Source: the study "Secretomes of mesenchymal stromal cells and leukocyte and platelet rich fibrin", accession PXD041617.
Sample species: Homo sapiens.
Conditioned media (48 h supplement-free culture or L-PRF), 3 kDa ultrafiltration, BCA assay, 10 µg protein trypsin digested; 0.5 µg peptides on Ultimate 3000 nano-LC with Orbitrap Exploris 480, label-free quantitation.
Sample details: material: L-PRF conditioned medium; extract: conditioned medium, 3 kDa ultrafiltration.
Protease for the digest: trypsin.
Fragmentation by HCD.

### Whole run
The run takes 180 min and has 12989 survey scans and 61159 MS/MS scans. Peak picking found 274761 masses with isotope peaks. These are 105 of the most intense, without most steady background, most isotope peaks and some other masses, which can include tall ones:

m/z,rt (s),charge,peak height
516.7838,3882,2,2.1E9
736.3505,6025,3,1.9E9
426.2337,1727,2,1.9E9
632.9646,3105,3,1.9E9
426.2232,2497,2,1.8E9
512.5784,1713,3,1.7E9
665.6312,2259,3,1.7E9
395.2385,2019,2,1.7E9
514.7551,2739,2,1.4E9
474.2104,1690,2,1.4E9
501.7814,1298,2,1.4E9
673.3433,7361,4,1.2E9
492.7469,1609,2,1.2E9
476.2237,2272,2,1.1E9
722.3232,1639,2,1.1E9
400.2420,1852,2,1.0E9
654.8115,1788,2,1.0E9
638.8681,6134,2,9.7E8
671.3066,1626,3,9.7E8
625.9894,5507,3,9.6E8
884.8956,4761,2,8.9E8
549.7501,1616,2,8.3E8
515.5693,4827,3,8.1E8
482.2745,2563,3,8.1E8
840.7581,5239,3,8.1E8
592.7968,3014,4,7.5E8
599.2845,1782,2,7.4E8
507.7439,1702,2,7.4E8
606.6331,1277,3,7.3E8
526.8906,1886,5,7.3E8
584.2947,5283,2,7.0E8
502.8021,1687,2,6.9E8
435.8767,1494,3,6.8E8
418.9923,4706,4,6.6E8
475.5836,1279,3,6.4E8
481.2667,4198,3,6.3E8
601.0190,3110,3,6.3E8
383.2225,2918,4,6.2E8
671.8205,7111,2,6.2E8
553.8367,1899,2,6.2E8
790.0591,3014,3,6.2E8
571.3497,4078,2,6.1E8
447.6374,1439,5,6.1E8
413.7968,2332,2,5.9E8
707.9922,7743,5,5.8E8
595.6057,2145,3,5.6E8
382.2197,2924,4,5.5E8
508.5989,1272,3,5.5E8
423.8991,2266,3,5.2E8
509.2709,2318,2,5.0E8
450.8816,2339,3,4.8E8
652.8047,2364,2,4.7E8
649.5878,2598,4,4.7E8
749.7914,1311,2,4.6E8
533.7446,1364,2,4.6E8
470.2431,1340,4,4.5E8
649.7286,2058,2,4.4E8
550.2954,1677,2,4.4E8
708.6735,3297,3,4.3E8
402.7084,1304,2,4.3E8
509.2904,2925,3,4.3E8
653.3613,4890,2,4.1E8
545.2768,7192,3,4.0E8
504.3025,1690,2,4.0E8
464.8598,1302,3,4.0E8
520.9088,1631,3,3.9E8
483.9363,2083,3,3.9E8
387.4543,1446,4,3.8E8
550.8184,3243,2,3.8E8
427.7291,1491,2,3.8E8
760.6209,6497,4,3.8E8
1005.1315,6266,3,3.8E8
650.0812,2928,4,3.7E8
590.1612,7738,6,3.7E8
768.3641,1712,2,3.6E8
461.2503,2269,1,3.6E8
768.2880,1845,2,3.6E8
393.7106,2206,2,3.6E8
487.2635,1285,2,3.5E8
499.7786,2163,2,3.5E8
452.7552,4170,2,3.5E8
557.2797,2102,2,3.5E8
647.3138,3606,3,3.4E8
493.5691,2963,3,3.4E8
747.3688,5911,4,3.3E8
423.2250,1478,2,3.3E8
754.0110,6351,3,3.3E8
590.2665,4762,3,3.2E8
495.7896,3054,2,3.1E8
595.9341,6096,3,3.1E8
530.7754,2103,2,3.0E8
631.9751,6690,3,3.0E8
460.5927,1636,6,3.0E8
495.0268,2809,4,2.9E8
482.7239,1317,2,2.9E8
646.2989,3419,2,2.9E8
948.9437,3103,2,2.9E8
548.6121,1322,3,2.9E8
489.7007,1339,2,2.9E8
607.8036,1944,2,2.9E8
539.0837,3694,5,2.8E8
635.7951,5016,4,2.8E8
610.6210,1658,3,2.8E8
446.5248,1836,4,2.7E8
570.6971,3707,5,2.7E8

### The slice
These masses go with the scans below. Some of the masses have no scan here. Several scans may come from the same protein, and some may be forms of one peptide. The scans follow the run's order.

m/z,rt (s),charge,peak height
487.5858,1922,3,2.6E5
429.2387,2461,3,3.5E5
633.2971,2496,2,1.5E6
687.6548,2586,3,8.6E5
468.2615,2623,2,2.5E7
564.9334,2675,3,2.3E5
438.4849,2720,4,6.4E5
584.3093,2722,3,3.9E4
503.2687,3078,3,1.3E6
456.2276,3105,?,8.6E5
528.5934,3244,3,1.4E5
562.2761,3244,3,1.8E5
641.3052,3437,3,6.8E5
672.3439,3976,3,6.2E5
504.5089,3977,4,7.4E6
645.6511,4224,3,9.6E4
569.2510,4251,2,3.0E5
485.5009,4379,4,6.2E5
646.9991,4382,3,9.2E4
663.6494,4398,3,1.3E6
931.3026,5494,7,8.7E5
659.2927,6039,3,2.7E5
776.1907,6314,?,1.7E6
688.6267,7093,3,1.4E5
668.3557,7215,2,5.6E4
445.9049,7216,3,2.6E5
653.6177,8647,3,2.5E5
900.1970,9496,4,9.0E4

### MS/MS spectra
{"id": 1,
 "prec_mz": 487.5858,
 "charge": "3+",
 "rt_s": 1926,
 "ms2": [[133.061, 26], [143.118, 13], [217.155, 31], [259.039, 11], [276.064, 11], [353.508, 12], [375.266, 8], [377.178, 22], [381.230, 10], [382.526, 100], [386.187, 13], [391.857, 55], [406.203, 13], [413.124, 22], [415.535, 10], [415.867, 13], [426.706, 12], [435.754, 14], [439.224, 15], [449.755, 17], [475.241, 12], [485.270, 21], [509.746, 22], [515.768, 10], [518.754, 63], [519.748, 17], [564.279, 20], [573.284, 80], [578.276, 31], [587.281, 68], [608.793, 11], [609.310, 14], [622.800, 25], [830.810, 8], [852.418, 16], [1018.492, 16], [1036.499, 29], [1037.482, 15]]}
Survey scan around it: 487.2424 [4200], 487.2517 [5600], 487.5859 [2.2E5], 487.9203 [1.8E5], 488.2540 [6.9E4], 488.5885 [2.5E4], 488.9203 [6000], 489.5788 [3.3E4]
Top hit: DC(cam)HLARVPSHAVV
Confidence: near certain, 99%
Alternatives: none
Fragment annotation: [(587.281, "b10(2+)"), (518.754, "b9(2+)"), (578.276, "b10-18(2+)"), (217.155, "y2"), (1036.499, "b9"), (622.800, "b11(2+)"), (413.124, "b3"), (509.746, "b9-18(2+)"), (377.178, "b6(2+)"), (852.418, "b7"), (1018.492, "b9-18"), (426.706, "b7(2+)"), (475.241, "b8(2+)"), (276.064, "b2")]

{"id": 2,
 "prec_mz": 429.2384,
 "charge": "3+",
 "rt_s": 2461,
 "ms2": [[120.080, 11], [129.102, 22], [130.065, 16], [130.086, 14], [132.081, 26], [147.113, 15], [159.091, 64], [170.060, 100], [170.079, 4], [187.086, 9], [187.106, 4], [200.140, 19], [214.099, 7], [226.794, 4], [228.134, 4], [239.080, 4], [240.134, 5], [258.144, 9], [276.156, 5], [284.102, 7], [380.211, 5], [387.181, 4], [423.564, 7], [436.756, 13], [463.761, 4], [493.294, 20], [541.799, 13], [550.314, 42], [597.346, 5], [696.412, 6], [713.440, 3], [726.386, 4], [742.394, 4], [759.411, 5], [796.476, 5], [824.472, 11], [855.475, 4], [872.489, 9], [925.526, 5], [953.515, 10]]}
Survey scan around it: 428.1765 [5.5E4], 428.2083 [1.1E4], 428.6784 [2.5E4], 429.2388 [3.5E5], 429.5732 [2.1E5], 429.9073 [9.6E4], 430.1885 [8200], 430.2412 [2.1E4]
Top hit: WNLLRQAQEK
Confidence: near certain, 99%
Alternatives: none
Fragment annotation: [(159.091, "immonium W"), (550.314, "y9(2+)"), (129.102, "y1-18"), (493.294, "y8(2+)"), (200.140, "NL-28 internal"), (147.113, "y1"), (130.086, "y1-17"), (436.756, "y7(2+)"), (541.799, "y9-17(2+)"), (872.489, "y7"), (258.144, "y2-18"), (284.102, "b2-17"), (423.564, "precursor-17(3+)"), (380.211, "y6(2+)"), (276.156, "y2"), (759.411, "y6"), (855.475, "y7-17"), (228.134, "NL internal"), (387.181, "y3-17"), (742.394, "y6-17")]

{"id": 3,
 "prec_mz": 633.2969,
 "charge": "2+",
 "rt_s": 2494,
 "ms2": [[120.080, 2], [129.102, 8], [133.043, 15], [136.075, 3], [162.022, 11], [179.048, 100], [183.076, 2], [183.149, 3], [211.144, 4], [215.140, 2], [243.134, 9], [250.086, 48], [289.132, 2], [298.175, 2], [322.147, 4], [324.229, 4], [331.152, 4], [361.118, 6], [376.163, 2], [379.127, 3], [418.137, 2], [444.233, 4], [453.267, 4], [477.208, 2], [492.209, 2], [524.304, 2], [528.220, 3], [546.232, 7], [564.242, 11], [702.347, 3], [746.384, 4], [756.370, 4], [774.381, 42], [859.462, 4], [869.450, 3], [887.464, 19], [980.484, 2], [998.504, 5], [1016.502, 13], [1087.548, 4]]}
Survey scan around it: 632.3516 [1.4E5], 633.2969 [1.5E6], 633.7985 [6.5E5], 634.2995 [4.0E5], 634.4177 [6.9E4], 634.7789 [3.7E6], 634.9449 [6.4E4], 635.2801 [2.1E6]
Top hit: KC(cam)STSPLLEAC(cam)
Confidence: near certain, 99%
Alternatives: none
Fragment annotation: [(179.048, "y1"), (250.086, "y2"), (774.381, "b7"), (887.464, "b8"), (133.043, "immonium C(cam)"), (1016.502, "b9"), (564.242, "b5"), (243.134, "LE internal"), (546.232, "b5-18"), (361.118, "y3-18"), (998.504, "b9-18"), (322.147, "b6-18(2+)"), (746.384, "a7"), (453.267, "PLLE internal"), (444.233, "b8(2+)"), (1087.548, "b10"), (331.152, "b6(2+)"), (211.144, "PL internal"), (324.229, "PLL internal"), (756.370, "b7-18"), (379.127, "y3"), (183.149, "PL-28 internal"), (702.347, "y6"), (869.450, "b8-18"), (524.304, "PLLEA internal"), (298.175, "SPL internal"), (215.140, "LE-28 internal"), (492.209, "y4"), (477.208, "b4"), (376.163, "b3"), (289.132, "b2")]

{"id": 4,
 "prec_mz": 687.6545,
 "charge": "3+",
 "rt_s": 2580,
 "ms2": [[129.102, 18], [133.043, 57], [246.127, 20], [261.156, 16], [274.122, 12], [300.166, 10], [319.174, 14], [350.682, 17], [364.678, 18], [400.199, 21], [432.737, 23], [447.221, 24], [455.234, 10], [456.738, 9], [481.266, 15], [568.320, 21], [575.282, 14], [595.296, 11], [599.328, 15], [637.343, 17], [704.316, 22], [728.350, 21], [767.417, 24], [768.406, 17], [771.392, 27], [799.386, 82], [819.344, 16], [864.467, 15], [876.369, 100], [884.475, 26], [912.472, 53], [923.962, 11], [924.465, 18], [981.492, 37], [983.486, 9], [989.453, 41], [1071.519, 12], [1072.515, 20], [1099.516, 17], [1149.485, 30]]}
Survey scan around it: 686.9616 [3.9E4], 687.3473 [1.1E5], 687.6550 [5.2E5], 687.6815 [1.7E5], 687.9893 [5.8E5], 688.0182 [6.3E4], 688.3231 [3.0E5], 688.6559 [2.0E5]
Top hit: PRSNLC(cam)ALC(cam)IGDEQGENK
Confidence: near certain, 99%
Alternatives: none
Fragment annotation: [(876.369, "y8"), (799.386, "b7"), (133.043, "immonium C(cam)"), (912.472, "b8"), (989.453, "y9"), (1149.485, "y10"), (771.392, "a7"), (884.475, "a8"), (447.221, "y4"), (704.316, "y6"), (400.199, "b7(2+)"), (728.350, "b6"), (568.320, "b5"), (246.127, "LC(cam)-28 internal"), (129.102, "y1-18"), (364.678, "b6(2+)"), (261.156, "y2"), (819.344, "y7"), (575.282, "y5"), (274.122, "LC(cam) internal"), (455.234, "b4"), (456.738, "b8(2+)")]

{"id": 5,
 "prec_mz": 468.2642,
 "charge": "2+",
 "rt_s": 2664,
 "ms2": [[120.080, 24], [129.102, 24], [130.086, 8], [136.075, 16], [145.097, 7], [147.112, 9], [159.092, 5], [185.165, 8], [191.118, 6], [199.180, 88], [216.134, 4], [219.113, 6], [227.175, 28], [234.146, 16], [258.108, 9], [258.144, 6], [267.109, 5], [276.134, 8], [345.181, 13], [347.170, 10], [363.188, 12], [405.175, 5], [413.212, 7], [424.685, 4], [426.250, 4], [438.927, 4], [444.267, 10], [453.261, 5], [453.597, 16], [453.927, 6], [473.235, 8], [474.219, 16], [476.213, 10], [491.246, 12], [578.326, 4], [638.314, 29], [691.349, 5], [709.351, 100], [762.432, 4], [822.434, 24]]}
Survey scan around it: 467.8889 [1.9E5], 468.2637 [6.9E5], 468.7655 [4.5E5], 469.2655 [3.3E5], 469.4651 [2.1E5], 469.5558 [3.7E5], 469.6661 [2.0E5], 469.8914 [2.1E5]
Top hit: LLAFQESK
Confidence: near certain, 99%
Alternatives: none
Fragment annotation: [(709.351, "y6"), (199.180, "a2"), (638.314, "y5"), (227.175, "b2"), (120.080, "immonium F"), (822.434, "y7"), (129.102, "y1-18"), (234.146, "y2"), (474.219, "y4-17"), (491.246, "y4"), (363.188, "y3"), (347.170, "AFQ internal"), (476.213, "AFQE internal"), (258.108, "QE internal"), (147.112, "y1"), (276.134, "FQ internal"), (473.235, "y4-18"), (130.086, "y1-17"), (191.118, "AF-28 internal"), (219.113, "AF internal"), (405.175, "FQE internal"), (216.134, "y2-18")]

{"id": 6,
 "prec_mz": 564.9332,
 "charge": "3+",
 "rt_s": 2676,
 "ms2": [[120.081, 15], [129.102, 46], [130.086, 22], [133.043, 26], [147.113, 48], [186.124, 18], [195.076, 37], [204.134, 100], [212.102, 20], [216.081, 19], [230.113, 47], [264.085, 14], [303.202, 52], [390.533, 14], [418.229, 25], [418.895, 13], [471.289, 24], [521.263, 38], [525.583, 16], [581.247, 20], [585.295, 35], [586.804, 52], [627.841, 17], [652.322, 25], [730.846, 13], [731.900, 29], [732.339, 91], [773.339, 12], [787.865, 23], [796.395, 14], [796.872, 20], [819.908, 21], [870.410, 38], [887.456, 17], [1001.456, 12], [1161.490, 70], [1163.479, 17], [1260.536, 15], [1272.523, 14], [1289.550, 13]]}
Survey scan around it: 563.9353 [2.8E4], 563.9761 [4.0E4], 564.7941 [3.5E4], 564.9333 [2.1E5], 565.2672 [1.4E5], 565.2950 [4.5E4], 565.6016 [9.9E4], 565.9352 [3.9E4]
Top hit: TQC(cam)MPREVC(cam)IDVGK
Confidence: near certain, 99%
Alternatives: none
Fragment annotation: [(204.134, "y2"), (732.339, "y12(2+)"), (586.804, "y10(2+)"), (303.202, "y3"), (147.113, "y1"), (230.113, "b2"), (129.102, "y1-18"), (133.043, "immonium C(cam)"), (652.322, "y11(2+)"), (418.229, "y4"), (787.865, "y13-17(2+)"), (130.086, "y1-17"), (212.102, "b2-18"), (186.124, "y2-18")]

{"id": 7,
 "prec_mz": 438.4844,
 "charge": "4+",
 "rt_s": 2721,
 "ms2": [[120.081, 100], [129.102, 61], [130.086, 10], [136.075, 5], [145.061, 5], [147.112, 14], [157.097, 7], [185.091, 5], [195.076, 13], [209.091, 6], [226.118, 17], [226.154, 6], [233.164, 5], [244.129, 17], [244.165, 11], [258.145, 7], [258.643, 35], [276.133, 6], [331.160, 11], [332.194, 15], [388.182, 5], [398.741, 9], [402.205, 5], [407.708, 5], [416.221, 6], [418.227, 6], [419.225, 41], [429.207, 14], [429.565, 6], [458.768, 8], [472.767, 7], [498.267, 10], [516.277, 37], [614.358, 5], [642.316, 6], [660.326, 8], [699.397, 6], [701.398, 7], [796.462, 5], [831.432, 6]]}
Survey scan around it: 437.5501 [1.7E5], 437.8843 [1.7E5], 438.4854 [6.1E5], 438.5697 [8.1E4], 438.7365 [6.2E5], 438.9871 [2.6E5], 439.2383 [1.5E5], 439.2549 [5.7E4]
Top hit: DKSPKFQLFGSPSGQK
Confidence: near certain, 99%
Alternatives: none
Fragment annotation: [(120.081, "immonium F"), (129.102, "y1-18"), (419.225, "y4"), (516.277, "y5"), (258.643, "y5(2+)"), (244.129, "b2"), (226.118, "b2-18"), (332.194, "y3"), (147.112, "y1"), (331.160, "b3"), (498.267, "y5-18"), (130.086, "y1-17"), (660.326, "y7"), (258.145, "y2-17"), (472.767, "b8(2+)"), (157.097, "SP-28 internal"), (642.316, "y7-18"), (416.221, "b7(2+)"), (831.432, "b7"), (276.133, "FQ internal"), (226.154, "PK internal"), (185.091, "SP internal"), (407.708, "b7-17(2+)"), (402.205, "y4-17"), (145.061, "GS internal")]

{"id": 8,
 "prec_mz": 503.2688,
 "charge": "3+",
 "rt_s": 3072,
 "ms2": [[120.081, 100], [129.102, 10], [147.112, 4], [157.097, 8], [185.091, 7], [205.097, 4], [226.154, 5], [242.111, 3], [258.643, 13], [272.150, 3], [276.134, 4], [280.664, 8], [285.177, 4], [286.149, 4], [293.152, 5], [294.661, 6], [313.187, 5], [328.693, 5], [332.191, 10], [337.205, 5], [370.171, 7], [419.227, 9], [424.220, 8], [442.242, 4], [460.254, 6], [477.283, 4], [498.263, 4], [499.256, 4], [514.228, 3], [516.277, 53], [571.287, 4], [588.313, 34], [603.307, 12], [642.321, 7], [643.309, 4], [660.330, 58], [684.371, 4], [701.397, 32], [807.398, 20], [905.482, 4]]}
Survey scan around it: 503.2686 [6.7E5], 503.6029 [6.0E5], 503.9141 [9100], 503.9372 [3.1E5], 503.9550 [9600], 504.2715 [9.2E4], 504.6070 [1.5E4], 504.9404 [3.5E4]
Relative to scan 7, the neutral mass is about 243.12 Da lighter. Recurring here: scan 7's y1, y3, y4, y5, y5(2+) and y7. Moved by the same mass, divided by the ion's charge: that scan's b7 to 588.313 (b5 here), b7(2+) to 294.661 (b5(2+) here).
Top hit: SPKFQLFGSPSGQK
Confidence: near certain, 99%
Alternatives: none
Fragment annotation: [(120.081, "immonium F"), (660.330, "y7"), (516.277, "y5"), (588.313, "b5"), (701.397, "b6"), (807.398, "y8"), (258.643, "y5(2+)"), (603.307, "y6"), (332.191, "y3"), (129.102, "y1-18"), (419.227, "y4"), (157.097, "b3(2+)"), (642.321, "y7-18"), (185.091, "b2"), (370.171, "PSGQ internal"), (460.254, "b4"), (294.661, "b5(2+)"), (313.187, "b3"), (293.152, "y6-18(2+)"), (226.154, "PK internal"), (643.309, "y7-17"), (205.097, "FG internal"), (684.371, "b6-17"), (286.149, "b5-17(2+)"), (276.134, "FQ internal"), (147.112, "y1"), (905.482, "b8"), (442.242, "b4-18"), (498.263, "y5-18"), (499.256, "y5-17"), (571.287, "b5-17"), (242.111, "GSP internal")]

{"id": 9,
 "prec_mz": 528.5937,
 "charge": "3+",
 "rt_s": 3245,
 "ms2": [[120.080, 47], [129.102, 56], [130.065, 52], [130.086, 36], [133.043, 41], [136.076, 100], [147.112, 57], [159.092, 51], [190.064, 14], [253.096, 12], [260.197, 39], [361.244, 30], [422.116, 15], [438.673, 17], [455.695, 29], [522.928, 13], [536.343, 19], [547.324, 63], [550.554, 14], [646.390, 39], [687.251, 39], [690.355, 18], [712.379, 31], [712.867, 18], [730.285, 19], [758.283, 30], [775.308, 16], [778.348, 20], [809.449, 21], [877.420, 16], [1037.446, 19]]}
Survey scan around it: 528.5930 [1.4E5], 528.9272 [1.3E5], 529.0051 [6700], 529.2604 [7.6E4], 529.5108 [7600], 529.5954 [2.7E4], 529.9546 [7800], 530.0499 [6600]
Top hit: C(cam)GTDRNAYVWTLK
Confidence: near certain, 99%
Alternatives: none
Fragment annotation: [(136.076, "immonium Y"), (547.324, "y4"), (147.112, "y1"), (129.102, "y1-18"), (159.092, "immonium W"), (133.043, "a1"), (260.197, "y2"), (687.251, "b6-17"), (646.390, "y5"), (130.086, "y1-17"), (361.244, "y3"), (758.283, "b7-17"), (809.449, "y6"), (1037.446, "b9"), (775.308, "b7"), (190.064, "a2")]

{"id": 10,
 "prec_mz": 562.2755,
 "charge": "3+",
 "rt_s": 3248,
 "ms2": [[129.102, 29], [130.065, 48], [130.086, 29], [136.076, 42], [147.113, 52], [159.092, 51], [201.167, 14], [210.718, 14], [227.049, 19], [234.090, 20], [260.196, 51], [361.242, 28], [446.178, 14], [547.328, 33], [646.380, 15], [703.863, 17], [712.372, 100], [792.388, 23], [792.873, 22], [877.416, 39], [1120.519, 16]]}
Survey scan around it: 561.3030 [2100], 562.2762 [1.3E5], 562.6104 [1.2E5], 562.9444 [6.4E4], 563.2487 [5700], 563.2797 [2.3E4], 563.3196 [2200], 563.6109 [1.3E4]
Compared with scan 9, this peptide measures about 101.05 Da heavier. The two peak together, so the shorter may have broken off the longer in the ion source. Shared peaks include that scan's y1, y2, y3, y4 and y5.
Top hit: TC(cam)GTDRNAYVWTLK
Confidence: near certain, 99%
Alternatives: none
Fragment annotation: [(712.372, "y12(2+)"), (147.113, "y1"), (159.092, "immonium W"), (260.196, "y2"), (136.076, "immonium Y"), (547.328, "y4"), (130.086, "y1-17"), (129.102, "y1-18"), (361.242, "y3"), (792.388, "y13(2+)"), (234.090, "a2"), (703.863, "y12-17(2+)"), (646.380, "y5")]

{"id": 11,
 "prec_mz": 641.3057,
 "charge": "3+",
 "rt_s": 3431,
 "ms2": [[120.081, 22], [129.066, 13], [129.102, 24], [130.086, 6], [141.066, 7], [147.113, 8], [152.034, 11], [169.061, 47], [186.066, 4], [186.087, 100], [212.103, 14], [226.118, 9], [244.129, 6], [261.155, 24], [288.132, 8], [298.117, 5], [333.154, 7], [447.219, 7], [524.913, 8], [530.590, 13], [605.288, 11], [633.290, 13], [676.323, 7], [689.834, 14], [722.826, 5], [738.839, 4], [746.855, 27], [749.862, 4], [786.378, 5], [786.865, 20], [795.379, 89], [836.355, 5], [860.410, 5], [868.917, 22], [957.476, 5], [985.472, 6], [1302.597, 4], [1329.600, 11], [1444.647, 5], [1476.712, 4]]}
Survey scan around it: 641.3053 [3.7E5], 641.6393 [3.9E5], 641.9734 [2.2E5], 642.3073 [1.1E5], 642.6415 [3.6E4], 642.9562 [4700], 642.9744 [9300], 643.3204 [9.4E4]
Top hit: GQFPNLC(cam)RLC(cam)AGTGENK
Confidence: near certain, 99%
Alternatives: none
Fragment annotation: [(186.087, "b2"), (795.379, "y14(2+)"), (169.061, "b2-17"), (746.855, "y13(2+)"), (129.102, "y1-18"), (261.155, "y2"), (120.081, "immonium F"), (868.917, "y15(2+)"), (786.865, "y14-17(2+)"), (212.103, "PN internal"), (689.834, "y12(2+)"), (530.590, "y14(3+)"), (633.290, "y11(2+)"), (129.066, "AG internal"), (605.288, "y6"), (147.113, "y1"), (447.219, "y4"), (333.154, "b3"), (676.323, "y7"), (244.129, "y2-17"), (130.086, "y1-17"), (836.355, "y8"), (786.378, "y14-18(2+)")]

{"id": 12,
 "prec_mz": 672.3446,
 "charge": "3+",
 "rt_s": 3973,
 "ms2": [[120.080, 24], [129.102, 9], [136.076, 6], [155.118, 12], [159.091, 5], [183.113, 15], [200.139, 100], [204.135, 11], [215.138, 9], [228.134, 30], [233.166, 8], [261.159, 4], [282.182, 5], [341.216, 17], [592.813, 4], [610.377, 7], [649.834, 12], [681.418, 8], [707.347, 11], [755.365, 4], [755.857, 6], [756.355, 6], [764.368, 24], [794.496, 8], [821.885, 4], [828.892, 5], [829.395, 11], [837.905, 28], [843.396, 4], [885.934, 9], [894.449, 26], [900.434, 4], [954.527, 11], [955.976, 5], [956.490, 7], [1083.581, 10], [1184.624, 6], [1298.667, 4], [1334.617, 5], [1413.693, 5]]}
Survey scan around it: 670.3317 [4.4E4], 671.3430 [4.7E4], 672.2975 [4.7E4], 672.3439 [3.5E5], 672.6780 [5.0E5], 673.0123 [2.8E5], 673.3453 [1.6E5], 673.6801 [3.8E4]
Top hit: NLLFNDNTEC(cam)LARLHGK
Confidence: near certain, 99%
Alternatives: none
Fragment annotation: [(200.139, "a2"), (228.134, "b2"), (837.905, "b14(2+)"), (894.449, "y15(2+)"), (764.368, "y13(2+)"), (120.080, "immonium F"), (341.216, "b3"), (649.834, "y11(2+)"), (204.135, "y2"), (829.395, "b14-17(2+)"), (707.347, "y12(2+)"), (954.527, "y8"), (1083.581, "y9"), (129.102, "y1-18"), (885.934, "y15-17(2+)"), (233.166, "LF-28 internal"), (681.418, "y6"), (794.496, "y7"), (610.377, "y5"), (756.355, "y13-17(2+) iso1"), (755.857, "y13-17(2+)"), (1184.624, "y10"), (1334.617, "b11"), (1413.693, "y12"), (828.892, "y14-18(2+)"), (261.159, "LF internal"), (592.813, "y10(2+)"), (1298.667, "y11"), (755.365, "y13-18(2+)")]

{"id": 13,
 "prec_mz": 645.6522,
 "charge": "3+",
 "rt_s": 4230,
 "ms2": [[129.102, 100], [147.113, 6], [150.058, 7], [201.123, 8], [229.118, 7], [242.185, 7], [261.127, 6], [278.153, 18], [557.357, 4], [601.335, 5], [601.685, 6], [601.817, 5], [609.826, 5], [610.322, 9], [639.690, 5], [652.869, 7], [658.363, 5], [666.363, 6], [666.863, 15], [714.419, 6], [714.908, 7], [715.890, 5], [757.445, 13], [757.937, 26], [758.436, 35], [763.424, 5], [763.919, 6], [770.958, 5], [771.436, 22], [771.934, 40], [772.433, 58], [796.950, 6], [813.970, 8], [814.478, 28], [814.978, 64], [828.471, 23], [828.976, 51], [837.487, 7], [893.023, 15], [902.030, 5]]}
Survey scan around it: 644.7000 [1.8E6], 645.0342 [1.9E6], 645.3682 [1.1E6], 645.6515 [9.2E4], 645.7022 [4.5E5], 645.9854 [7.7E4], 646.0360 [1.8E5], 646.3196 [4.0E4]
Top hit: unassigned

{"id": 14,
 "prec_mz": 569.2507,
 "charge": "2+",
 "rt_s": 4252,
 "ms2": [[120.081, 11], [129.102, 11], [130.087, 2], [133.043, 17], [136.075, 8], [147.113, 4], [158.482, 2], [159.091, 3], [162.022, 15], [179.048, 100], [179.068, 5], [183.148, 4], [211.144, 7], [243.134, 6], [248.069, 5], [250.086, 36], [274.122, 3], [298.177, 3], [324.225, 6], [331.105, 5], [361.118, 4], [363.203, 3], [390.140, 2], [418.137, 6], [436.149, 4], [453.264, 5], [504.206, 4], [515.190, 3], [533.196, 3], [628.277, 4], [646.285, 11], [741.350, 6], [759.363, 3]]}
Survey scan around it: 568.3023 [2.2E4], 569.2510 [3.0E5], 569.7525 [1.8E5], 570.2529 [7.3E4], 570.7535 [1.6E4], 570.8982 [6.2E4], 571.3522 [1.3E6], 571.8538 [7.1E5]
Compared with scan 3, the neutral mass is about 128.09 Da lighter. The peaks in common include scan 3's y1 and y2. Moved by the same mass: scan 3's b3 to 248.069 (b2 here), b5 to 436.149 (b4 here), b7 to 646.285 (b6 here), b8 to 759.363 (b7 here).
Top hit: C(cam)STSPLLEAC(cam)
Confidence: near certain, 99%
Alternatives: none
Fragment annotation: [(179.048, "y1"), (250.086, "y2"), (133.043, "a1"), (646.285, "b6"), (211.144, "PL internal"), (324.225, "PLL internal"), (418.137, "b4-18"), (741.350, "b7-18"), (243.134, "LE internal"), (331.105, "b3-18"), (248.069, "b2"), (436.149, "b4"), (628.277, "b6-18"), (361.118, "y3-18"), (183.148, "PL-28 internal"), (298.177, "SPL internal"), (533.196, "b5"), (515.190, "b5-18"), (759.363, "b7")]

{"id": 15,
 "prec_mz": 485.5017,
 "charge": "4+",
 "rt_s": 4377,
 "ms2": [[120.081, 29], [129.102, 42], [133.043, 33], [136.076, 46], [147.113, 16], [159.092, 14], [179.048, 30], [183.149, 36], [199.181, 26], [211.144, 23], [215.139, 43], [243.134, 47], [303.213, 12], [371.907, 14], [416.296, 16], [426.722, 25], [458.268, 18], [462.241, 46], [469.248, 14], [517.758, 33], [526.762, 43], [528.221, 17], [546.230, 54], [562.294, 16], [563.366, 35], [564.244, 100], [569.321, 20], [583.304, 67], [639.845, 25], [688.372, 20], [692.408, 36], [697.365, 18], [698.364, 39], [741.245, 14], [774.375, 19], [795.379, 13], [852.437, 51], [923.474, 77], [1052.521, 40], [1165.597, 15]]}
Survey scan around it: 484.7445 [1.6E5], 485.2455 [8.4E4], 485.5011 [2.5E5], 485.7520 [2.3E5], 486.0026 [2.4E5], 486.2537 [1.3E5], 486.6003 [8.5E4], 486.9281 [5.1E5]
Relative to scan 3, the neutral mass is about 673.40 Da heavier. Shared peaks include that scan's b5 and b7. Moved by the same mass: scan 3's y1 to 852.437 (y6 here), y2 to 923.474 (y7 here), y3 to 1052.521 (y8 here), y4 to 1165.597 (y9 here).
Top hit: KC(cam)STSPLLEAC(cam)EFLRK
Confidence: near certain, 99%
Alternatives: none
Fragment annotation: [(564.244, "b5"), (923.474, "y7"), (583.304, "y9(2+)"), (546.230, "b5-18"), (852.437, "y6"), (243.134, "LE internal"), (462.241, "y7(2+)"), (215.139, "LE-28 internal"), (526.762, "y8(2+)"), (129.102, "y1-18"), (1052.521, "y8"), (183.149, "PL-28 internal"), (692.408, "y5"), (563.366, "y4"), (133.043, "immonium C(cam)"), (517.758, "y8-18(2+)"), (120.081, "immonium F"), (639.845, "y10(2+)"), (426.722, "y6(2+)"), (211.144, "PL internal"), (688.372, "y11(2+)"), (774.375, "b7"), (147.113, "y1"), (416.296, "y3"), (1165.597, "y9"), (303.213, "y2")]

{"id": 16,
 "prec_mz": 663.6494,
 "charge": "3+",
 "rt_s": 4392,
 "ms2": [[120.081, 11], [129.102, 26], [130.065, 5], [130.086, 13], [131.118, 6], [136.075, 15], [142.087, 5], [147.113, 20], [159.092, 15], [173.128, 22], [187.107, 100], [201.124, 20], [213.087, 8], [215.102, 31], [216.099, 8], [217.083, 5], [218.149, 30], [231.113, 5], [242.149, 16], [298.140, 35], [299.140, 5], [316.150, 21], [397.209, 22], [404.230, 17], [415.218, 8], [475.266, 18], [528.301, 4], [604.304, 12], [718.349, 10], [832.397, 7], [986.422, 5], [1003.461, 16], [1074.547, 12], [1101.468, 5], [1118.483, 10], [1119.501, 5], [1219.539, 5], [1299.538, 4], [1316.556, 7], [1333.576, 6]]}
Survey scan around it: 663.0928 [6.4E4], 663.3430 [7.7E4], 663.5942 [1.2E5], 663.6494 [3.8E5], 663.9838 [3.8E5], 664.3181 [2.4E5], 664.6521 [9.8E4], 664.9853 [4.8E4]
Top hit: DVTVLQNTDGNNNEAWAK
Confidence: near certain, 99%
Alternatives: none
Fragment annotation: [(187.107, "a2"), (298.140, "b3-18"), (215.102, "b2"), (218.149, "y2"), (129.102, "y1-18"), (397.209, "b4-18"), (316.150, "b3"), (201.124, "y2-17"), (147.113, "y1"), (475.266, "y4"), (404.230, "y3"), (242.149, "LQ internal"), (1003.461, "y9"), (159.092, "immonium W"), (130.086, "y1-17"), (604.304, "y5"), (1118.483, "y10"), (718.349, "y6"), (415.218, "b4"), (216.099, "NT internal"), (832.397, "y7"), (1316.556, "y12-17"), (1333.576, "y12"), (1101.468, "y10-17"), (1219.539, "y11"), (217.083, "TD internal"), (986.422, "y9-17"), (528.301, "b5")]

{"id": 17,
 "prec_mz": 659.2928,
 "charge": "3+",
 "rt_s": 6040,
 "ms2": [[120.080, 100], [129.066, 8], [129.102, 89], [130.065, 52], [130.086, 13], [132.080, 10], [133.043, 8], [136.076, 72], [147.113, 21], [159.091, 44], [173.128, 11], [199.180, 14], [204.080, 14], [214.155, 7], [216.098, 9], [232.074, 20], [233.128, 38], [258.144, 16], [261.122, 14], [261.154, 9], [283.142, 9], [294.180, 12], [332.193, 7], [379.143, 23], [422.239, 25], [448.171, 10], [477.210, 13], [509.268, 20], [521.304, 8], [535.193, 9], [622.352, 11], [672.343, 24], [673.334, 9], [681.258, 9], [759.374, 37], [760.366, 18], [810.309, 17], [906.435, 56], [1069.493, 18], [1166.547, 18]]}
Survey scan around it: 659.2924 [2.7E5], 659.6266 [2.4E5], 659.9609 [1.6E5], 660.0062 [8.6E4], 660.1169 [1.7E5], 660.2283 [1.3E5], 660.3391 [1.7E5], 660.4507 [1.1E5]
Top hit: C(cam)AFSSQEPYFSYSGAFK
Confidence: near certain, 99%
Alternatives: none
Fragment annotation: [(120.080, "immonium F"), (129.102, "y1-18"), (136.076, "immonium Y"), (906.435, "y8"), (233.128, "PY-28 internal"), (759.374, "y7"), (422.239, "y4"), (672.343, "y6"), (379.143, "b3"), (147.113, "y1"), (509.268, "y5"), (232.074, "b2"), (1166.547, "y10"), (1069.493, "y9"), (810.309, "b7"), (261.122, "PY internal"), (204.080, "a2"), (130.086, "y1-17"), (294.180, "y2"), (448.171, "b4-18"), (681.258, "b6"), (535.193, "b5-18"), (216.098, "SQ internal"), (129.066, "GA internal"), (133.043, "a1")]

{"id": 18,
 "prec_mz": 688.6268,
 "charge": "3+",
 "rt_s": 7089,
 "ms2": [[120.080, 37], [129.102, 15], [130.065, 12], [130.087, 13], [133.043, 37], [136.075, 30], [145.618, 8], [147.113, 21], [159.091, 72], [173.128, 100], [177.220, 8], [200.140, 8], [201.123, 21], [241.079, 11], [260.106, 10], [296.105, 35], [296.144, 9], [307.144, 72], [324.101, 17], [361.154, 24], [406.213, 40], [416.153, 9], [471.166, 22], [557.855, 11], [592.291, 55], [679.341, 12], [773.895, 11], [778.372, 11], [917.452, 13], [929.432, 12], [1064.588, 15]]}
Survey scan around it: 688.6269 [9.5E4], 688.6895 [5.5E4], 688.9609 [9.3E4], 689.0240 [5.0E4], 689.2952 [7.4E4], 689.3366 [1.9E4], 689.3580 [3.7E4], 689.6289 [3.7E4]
Top hit: SIC(cam)YFEQENDWWVC(cam)K
Confidence: near certain, 99%
Alternatives: none
Fragment annotation: [(173.128, "a2"), (307.144, "y2"), (159.091, "immonium W"), (592.291, "y4"), (406.213, "y3"), (133.043, "immonium C(cam)"), (120.080, "immonium F"), (296.105, "C(cam)Y-28 internal"), (136.075, "immonium Y"), (361.154, "b3"), (471.166, "C(cam)YF internal"), (147.113, "y1"), (201.123, "b2"), (324.101, "C(cam)Y internal"), (129.102, "y1-18"), (130.087, "y1-17"), (778.372, "y5"), (260.106, "VC(cam) internal"), (416.153, "NDW internal")]

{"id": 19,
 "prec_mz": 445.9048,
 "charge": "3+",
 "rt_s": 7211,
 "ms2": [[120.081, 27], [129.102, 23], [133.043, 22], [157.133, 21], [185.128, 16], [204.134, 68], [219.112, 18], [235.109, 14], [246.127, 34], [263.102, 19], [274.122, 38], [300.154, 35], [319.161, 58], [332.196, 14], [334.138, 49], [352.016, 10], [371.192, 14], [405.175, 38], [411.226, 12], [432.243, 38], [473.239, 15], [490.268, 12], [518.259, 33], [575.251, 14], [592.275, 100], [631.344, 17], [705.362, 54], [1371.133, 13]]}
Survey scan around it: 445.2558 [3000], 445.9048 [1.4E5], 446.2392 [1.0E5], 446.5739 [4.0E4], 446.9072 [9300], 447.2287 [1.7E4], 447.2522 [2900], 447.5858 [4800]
Top hit: LADFALLC(cam)LDGK
Confidence: near certain, 99%
Alternatives: none
Fragment annotation: [(592.275, "y5"), (204.134, "y2"), (319.161, "y3"), (705.362, "y6"), (334.138, "ADF internal"), (405.175, "ADFA internal"), (432.243, "y4"), (274.122, "LC(cam) internal"), (300.154, "b3"), (246.127, "LC(cam)-28 internal"), (518.259, "b5"), (120.081, "immonium F"), (129.102, "y1-18"), (133.043, "immonium C(cam)"), (157.133, "a2"), (263.102, "DF internal"), (219.112, "FA internal"), (631.344, "b6"), (185.128, "b2"), (332.196, "FAL internal"), (575.251, "y5-17"), (235.109, "DF-28 internal"), (490.268, "a5")]

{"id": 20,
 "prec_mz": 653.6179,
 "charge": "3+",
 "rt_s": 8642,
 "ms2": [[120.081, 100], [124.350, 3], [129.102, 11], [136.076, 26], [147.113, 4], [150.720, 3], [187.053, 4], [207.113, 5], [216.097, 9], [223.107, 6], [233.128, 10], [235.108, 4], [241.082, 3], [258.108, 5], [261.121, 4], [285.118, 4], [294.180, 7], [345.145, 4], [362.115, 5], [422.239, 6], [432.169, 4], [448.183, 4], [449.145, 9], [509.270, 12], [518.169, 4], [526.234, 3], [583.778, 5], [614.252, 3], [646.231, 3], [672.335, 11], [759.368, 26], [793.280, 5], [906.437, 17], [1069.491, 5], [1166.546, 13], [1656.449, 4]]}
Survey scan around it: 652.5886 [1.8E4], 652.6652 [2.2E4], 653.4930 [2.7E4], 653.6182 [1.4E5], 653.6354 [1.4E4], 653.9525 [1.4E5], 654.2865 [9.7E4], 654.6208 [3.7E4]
Top hit: C(pyrocam)AFSSQEPYFSYSGAFK
Confidence: toss-up, 40%
Alternatives: none
Fragment annotation: [(120.081, "immonium F"), (136.076, "immonium Y"), (759.368, "y7"), (906.437, "y8"), (1166.546, "y10"), (509.270, "y5"), (129.102, "y1-18"), (672.335, "y6"), (233.128, "PY-28 internal"), (216.097, "SQ internal"), (449.145, "b4"), (294.180, "y2"), (422.239, "y4"), (793.280, "b7"), (207.113, "FS-28 internal"), (583.778, "y10(2+)"), (258.108, "QE internal"), (362.115, "b3"), (1069.491, "y9"), (261.121, "PY internal"), (518.169, "b5-18"), (432.169, "SSQE internal"), (147.113, "y1"), (187.053, "a2"), (235.108, "FS internal"), (646.231, "b6-18")]

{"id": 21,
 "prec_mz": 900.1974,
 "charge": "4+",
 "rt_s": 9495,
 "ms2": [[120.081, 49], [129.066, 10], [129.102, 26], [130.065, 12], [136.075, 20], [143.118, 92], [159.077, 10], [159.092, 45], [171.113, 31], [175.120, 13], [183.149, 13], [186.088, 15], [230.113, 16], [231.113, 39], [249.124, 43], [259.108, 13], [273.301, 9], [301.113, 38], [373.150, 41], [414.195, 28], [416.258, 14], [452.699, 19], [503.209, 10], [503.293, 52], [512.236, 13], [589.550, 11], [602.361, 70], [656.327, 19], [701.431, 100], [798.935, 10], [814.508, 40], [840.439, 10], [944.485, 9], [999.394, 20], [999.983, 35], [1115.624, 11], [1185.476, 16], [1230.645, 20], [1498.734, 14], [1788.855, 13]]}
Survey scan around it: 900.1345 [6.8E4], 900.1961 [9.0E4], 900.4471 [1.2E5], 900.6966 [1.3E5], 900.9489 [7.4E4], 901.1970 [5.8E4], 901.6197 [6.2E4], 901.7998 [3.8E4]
Top hit: DGQILELADSTQTQVPLGEDEQDDWIVVSQLR
Confidence: very likely, 90%
Alternatives: none
Fragment annotation: [(701.431, "y6"), (143.118, "LG-28 internal"), (602.361, "y5"), (503.293, "y4"), (159.092, "immonium W"), (814.508, "y7"), (301.113, "b3"), (999.983, "y17(2+)"), (171.113, "LG internal"), (414.195, "b4"), (1230.645, "y10"), (656.327, "b6"), (230.113, "TQ internal"), (186.088, "GQ internal"), (416.258, "y3"), (1788.855, "y15"), (175.120, "y1"), (512.236, "PLGED internal"), (1115.624, "y9"), (840.439, "b8")]

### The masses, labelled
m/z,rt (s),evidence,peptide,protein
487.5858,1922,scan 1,DC(cam)HLARVPSHAVV,LTF
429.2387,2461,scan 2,WNLLRQAQEK,LTF
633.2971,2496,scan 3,KC(cam)STSPLLEAC(cam),LTF
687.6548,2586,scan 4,PRSNLC(cam)ALC(cam)IGDEQGENK,LTF
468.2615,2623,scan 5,LLAFQESK,C4BPB
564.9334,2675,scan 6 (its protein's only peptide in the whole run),TQC(cam)MPREVC(cam)IDVGK,VEGFC (rests on one peptide)
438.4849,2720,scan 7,DKSPKFQLFGSPSGQK,LTF
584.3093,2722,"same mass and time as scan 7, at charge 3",DKSPKFQLFGSPSGQK,LTF
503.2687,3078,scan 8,SPKFQLFGSPSGQK,LTF
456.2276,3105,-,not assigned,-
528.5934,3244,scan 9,C(cam)GTDRNAYVWTLK,ARPC1B
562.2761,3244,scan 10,TC(cam)GTDRNAYVWTLK,ARPC1B
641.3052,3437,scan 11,GQFPNLC(cam)RLC(cam)AGTGENK,LTF
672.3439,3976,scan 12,NLLFNDNTEC(cam)LARLHGK,LTF
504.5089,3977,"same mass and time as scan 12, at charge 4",NLLFNDNTEC(cam)LARLHGK,LTF
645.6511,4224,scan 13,not assigned,-
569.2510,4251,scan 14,C(cam)STSPLLEAC(cam),LTF
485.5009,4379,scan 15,KC(cam)STSPLLEAC(cam)EFLRK,LTF
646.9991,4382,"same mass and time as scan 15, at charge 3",KC(cam)STSPLLEAC(cam)EFLRK,LTF
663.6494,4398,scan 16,DVTVLQNTDGNNNEAWAK,LTF
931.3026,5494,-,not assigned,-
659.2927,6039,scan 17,C(cam)AFSSQEPYFSYSGAFK,LTF
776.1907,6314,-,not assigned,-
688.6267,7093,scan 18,SIC(cam)YFEQENDWWVC(cam)K,ARPC1B
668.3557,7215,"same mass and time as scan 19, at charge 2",LADFALLC(cam)LDGK,LTF
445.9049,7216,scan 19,LADFALLC(cam)LDGK,LTF
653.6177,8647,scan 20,C(pyrocam)AFSSQEPYFSYSGAFK (only a guess),"LTF, if the peptide is right"
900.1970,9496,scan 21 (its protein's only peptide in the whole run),DGQILELADSTQTQVPLGEDEQDDWIVVSQLR,AXL (rests on one peptide)

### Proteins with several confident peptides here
- Scans 1, 2, 3, 4, 7, 8, 11, 12, 14, 15, 16, 17 and 19: 13 peptides of Lactotransferrin (LTF, P02788). These scans cover residues 183-216, 263-275, 287-296, 300-315, 518-535, 566-583, 587-598, 659-675 and 695-710 of its 710 residues. Scan 20 may belong here too.
- Scans 9, 10 and 18: 3 peptides of Actin-related protein 2/3 complex subunit 1B (ARPC1B, O15143). These scans cover residues 69-82 and 121-135 of its 372 residues.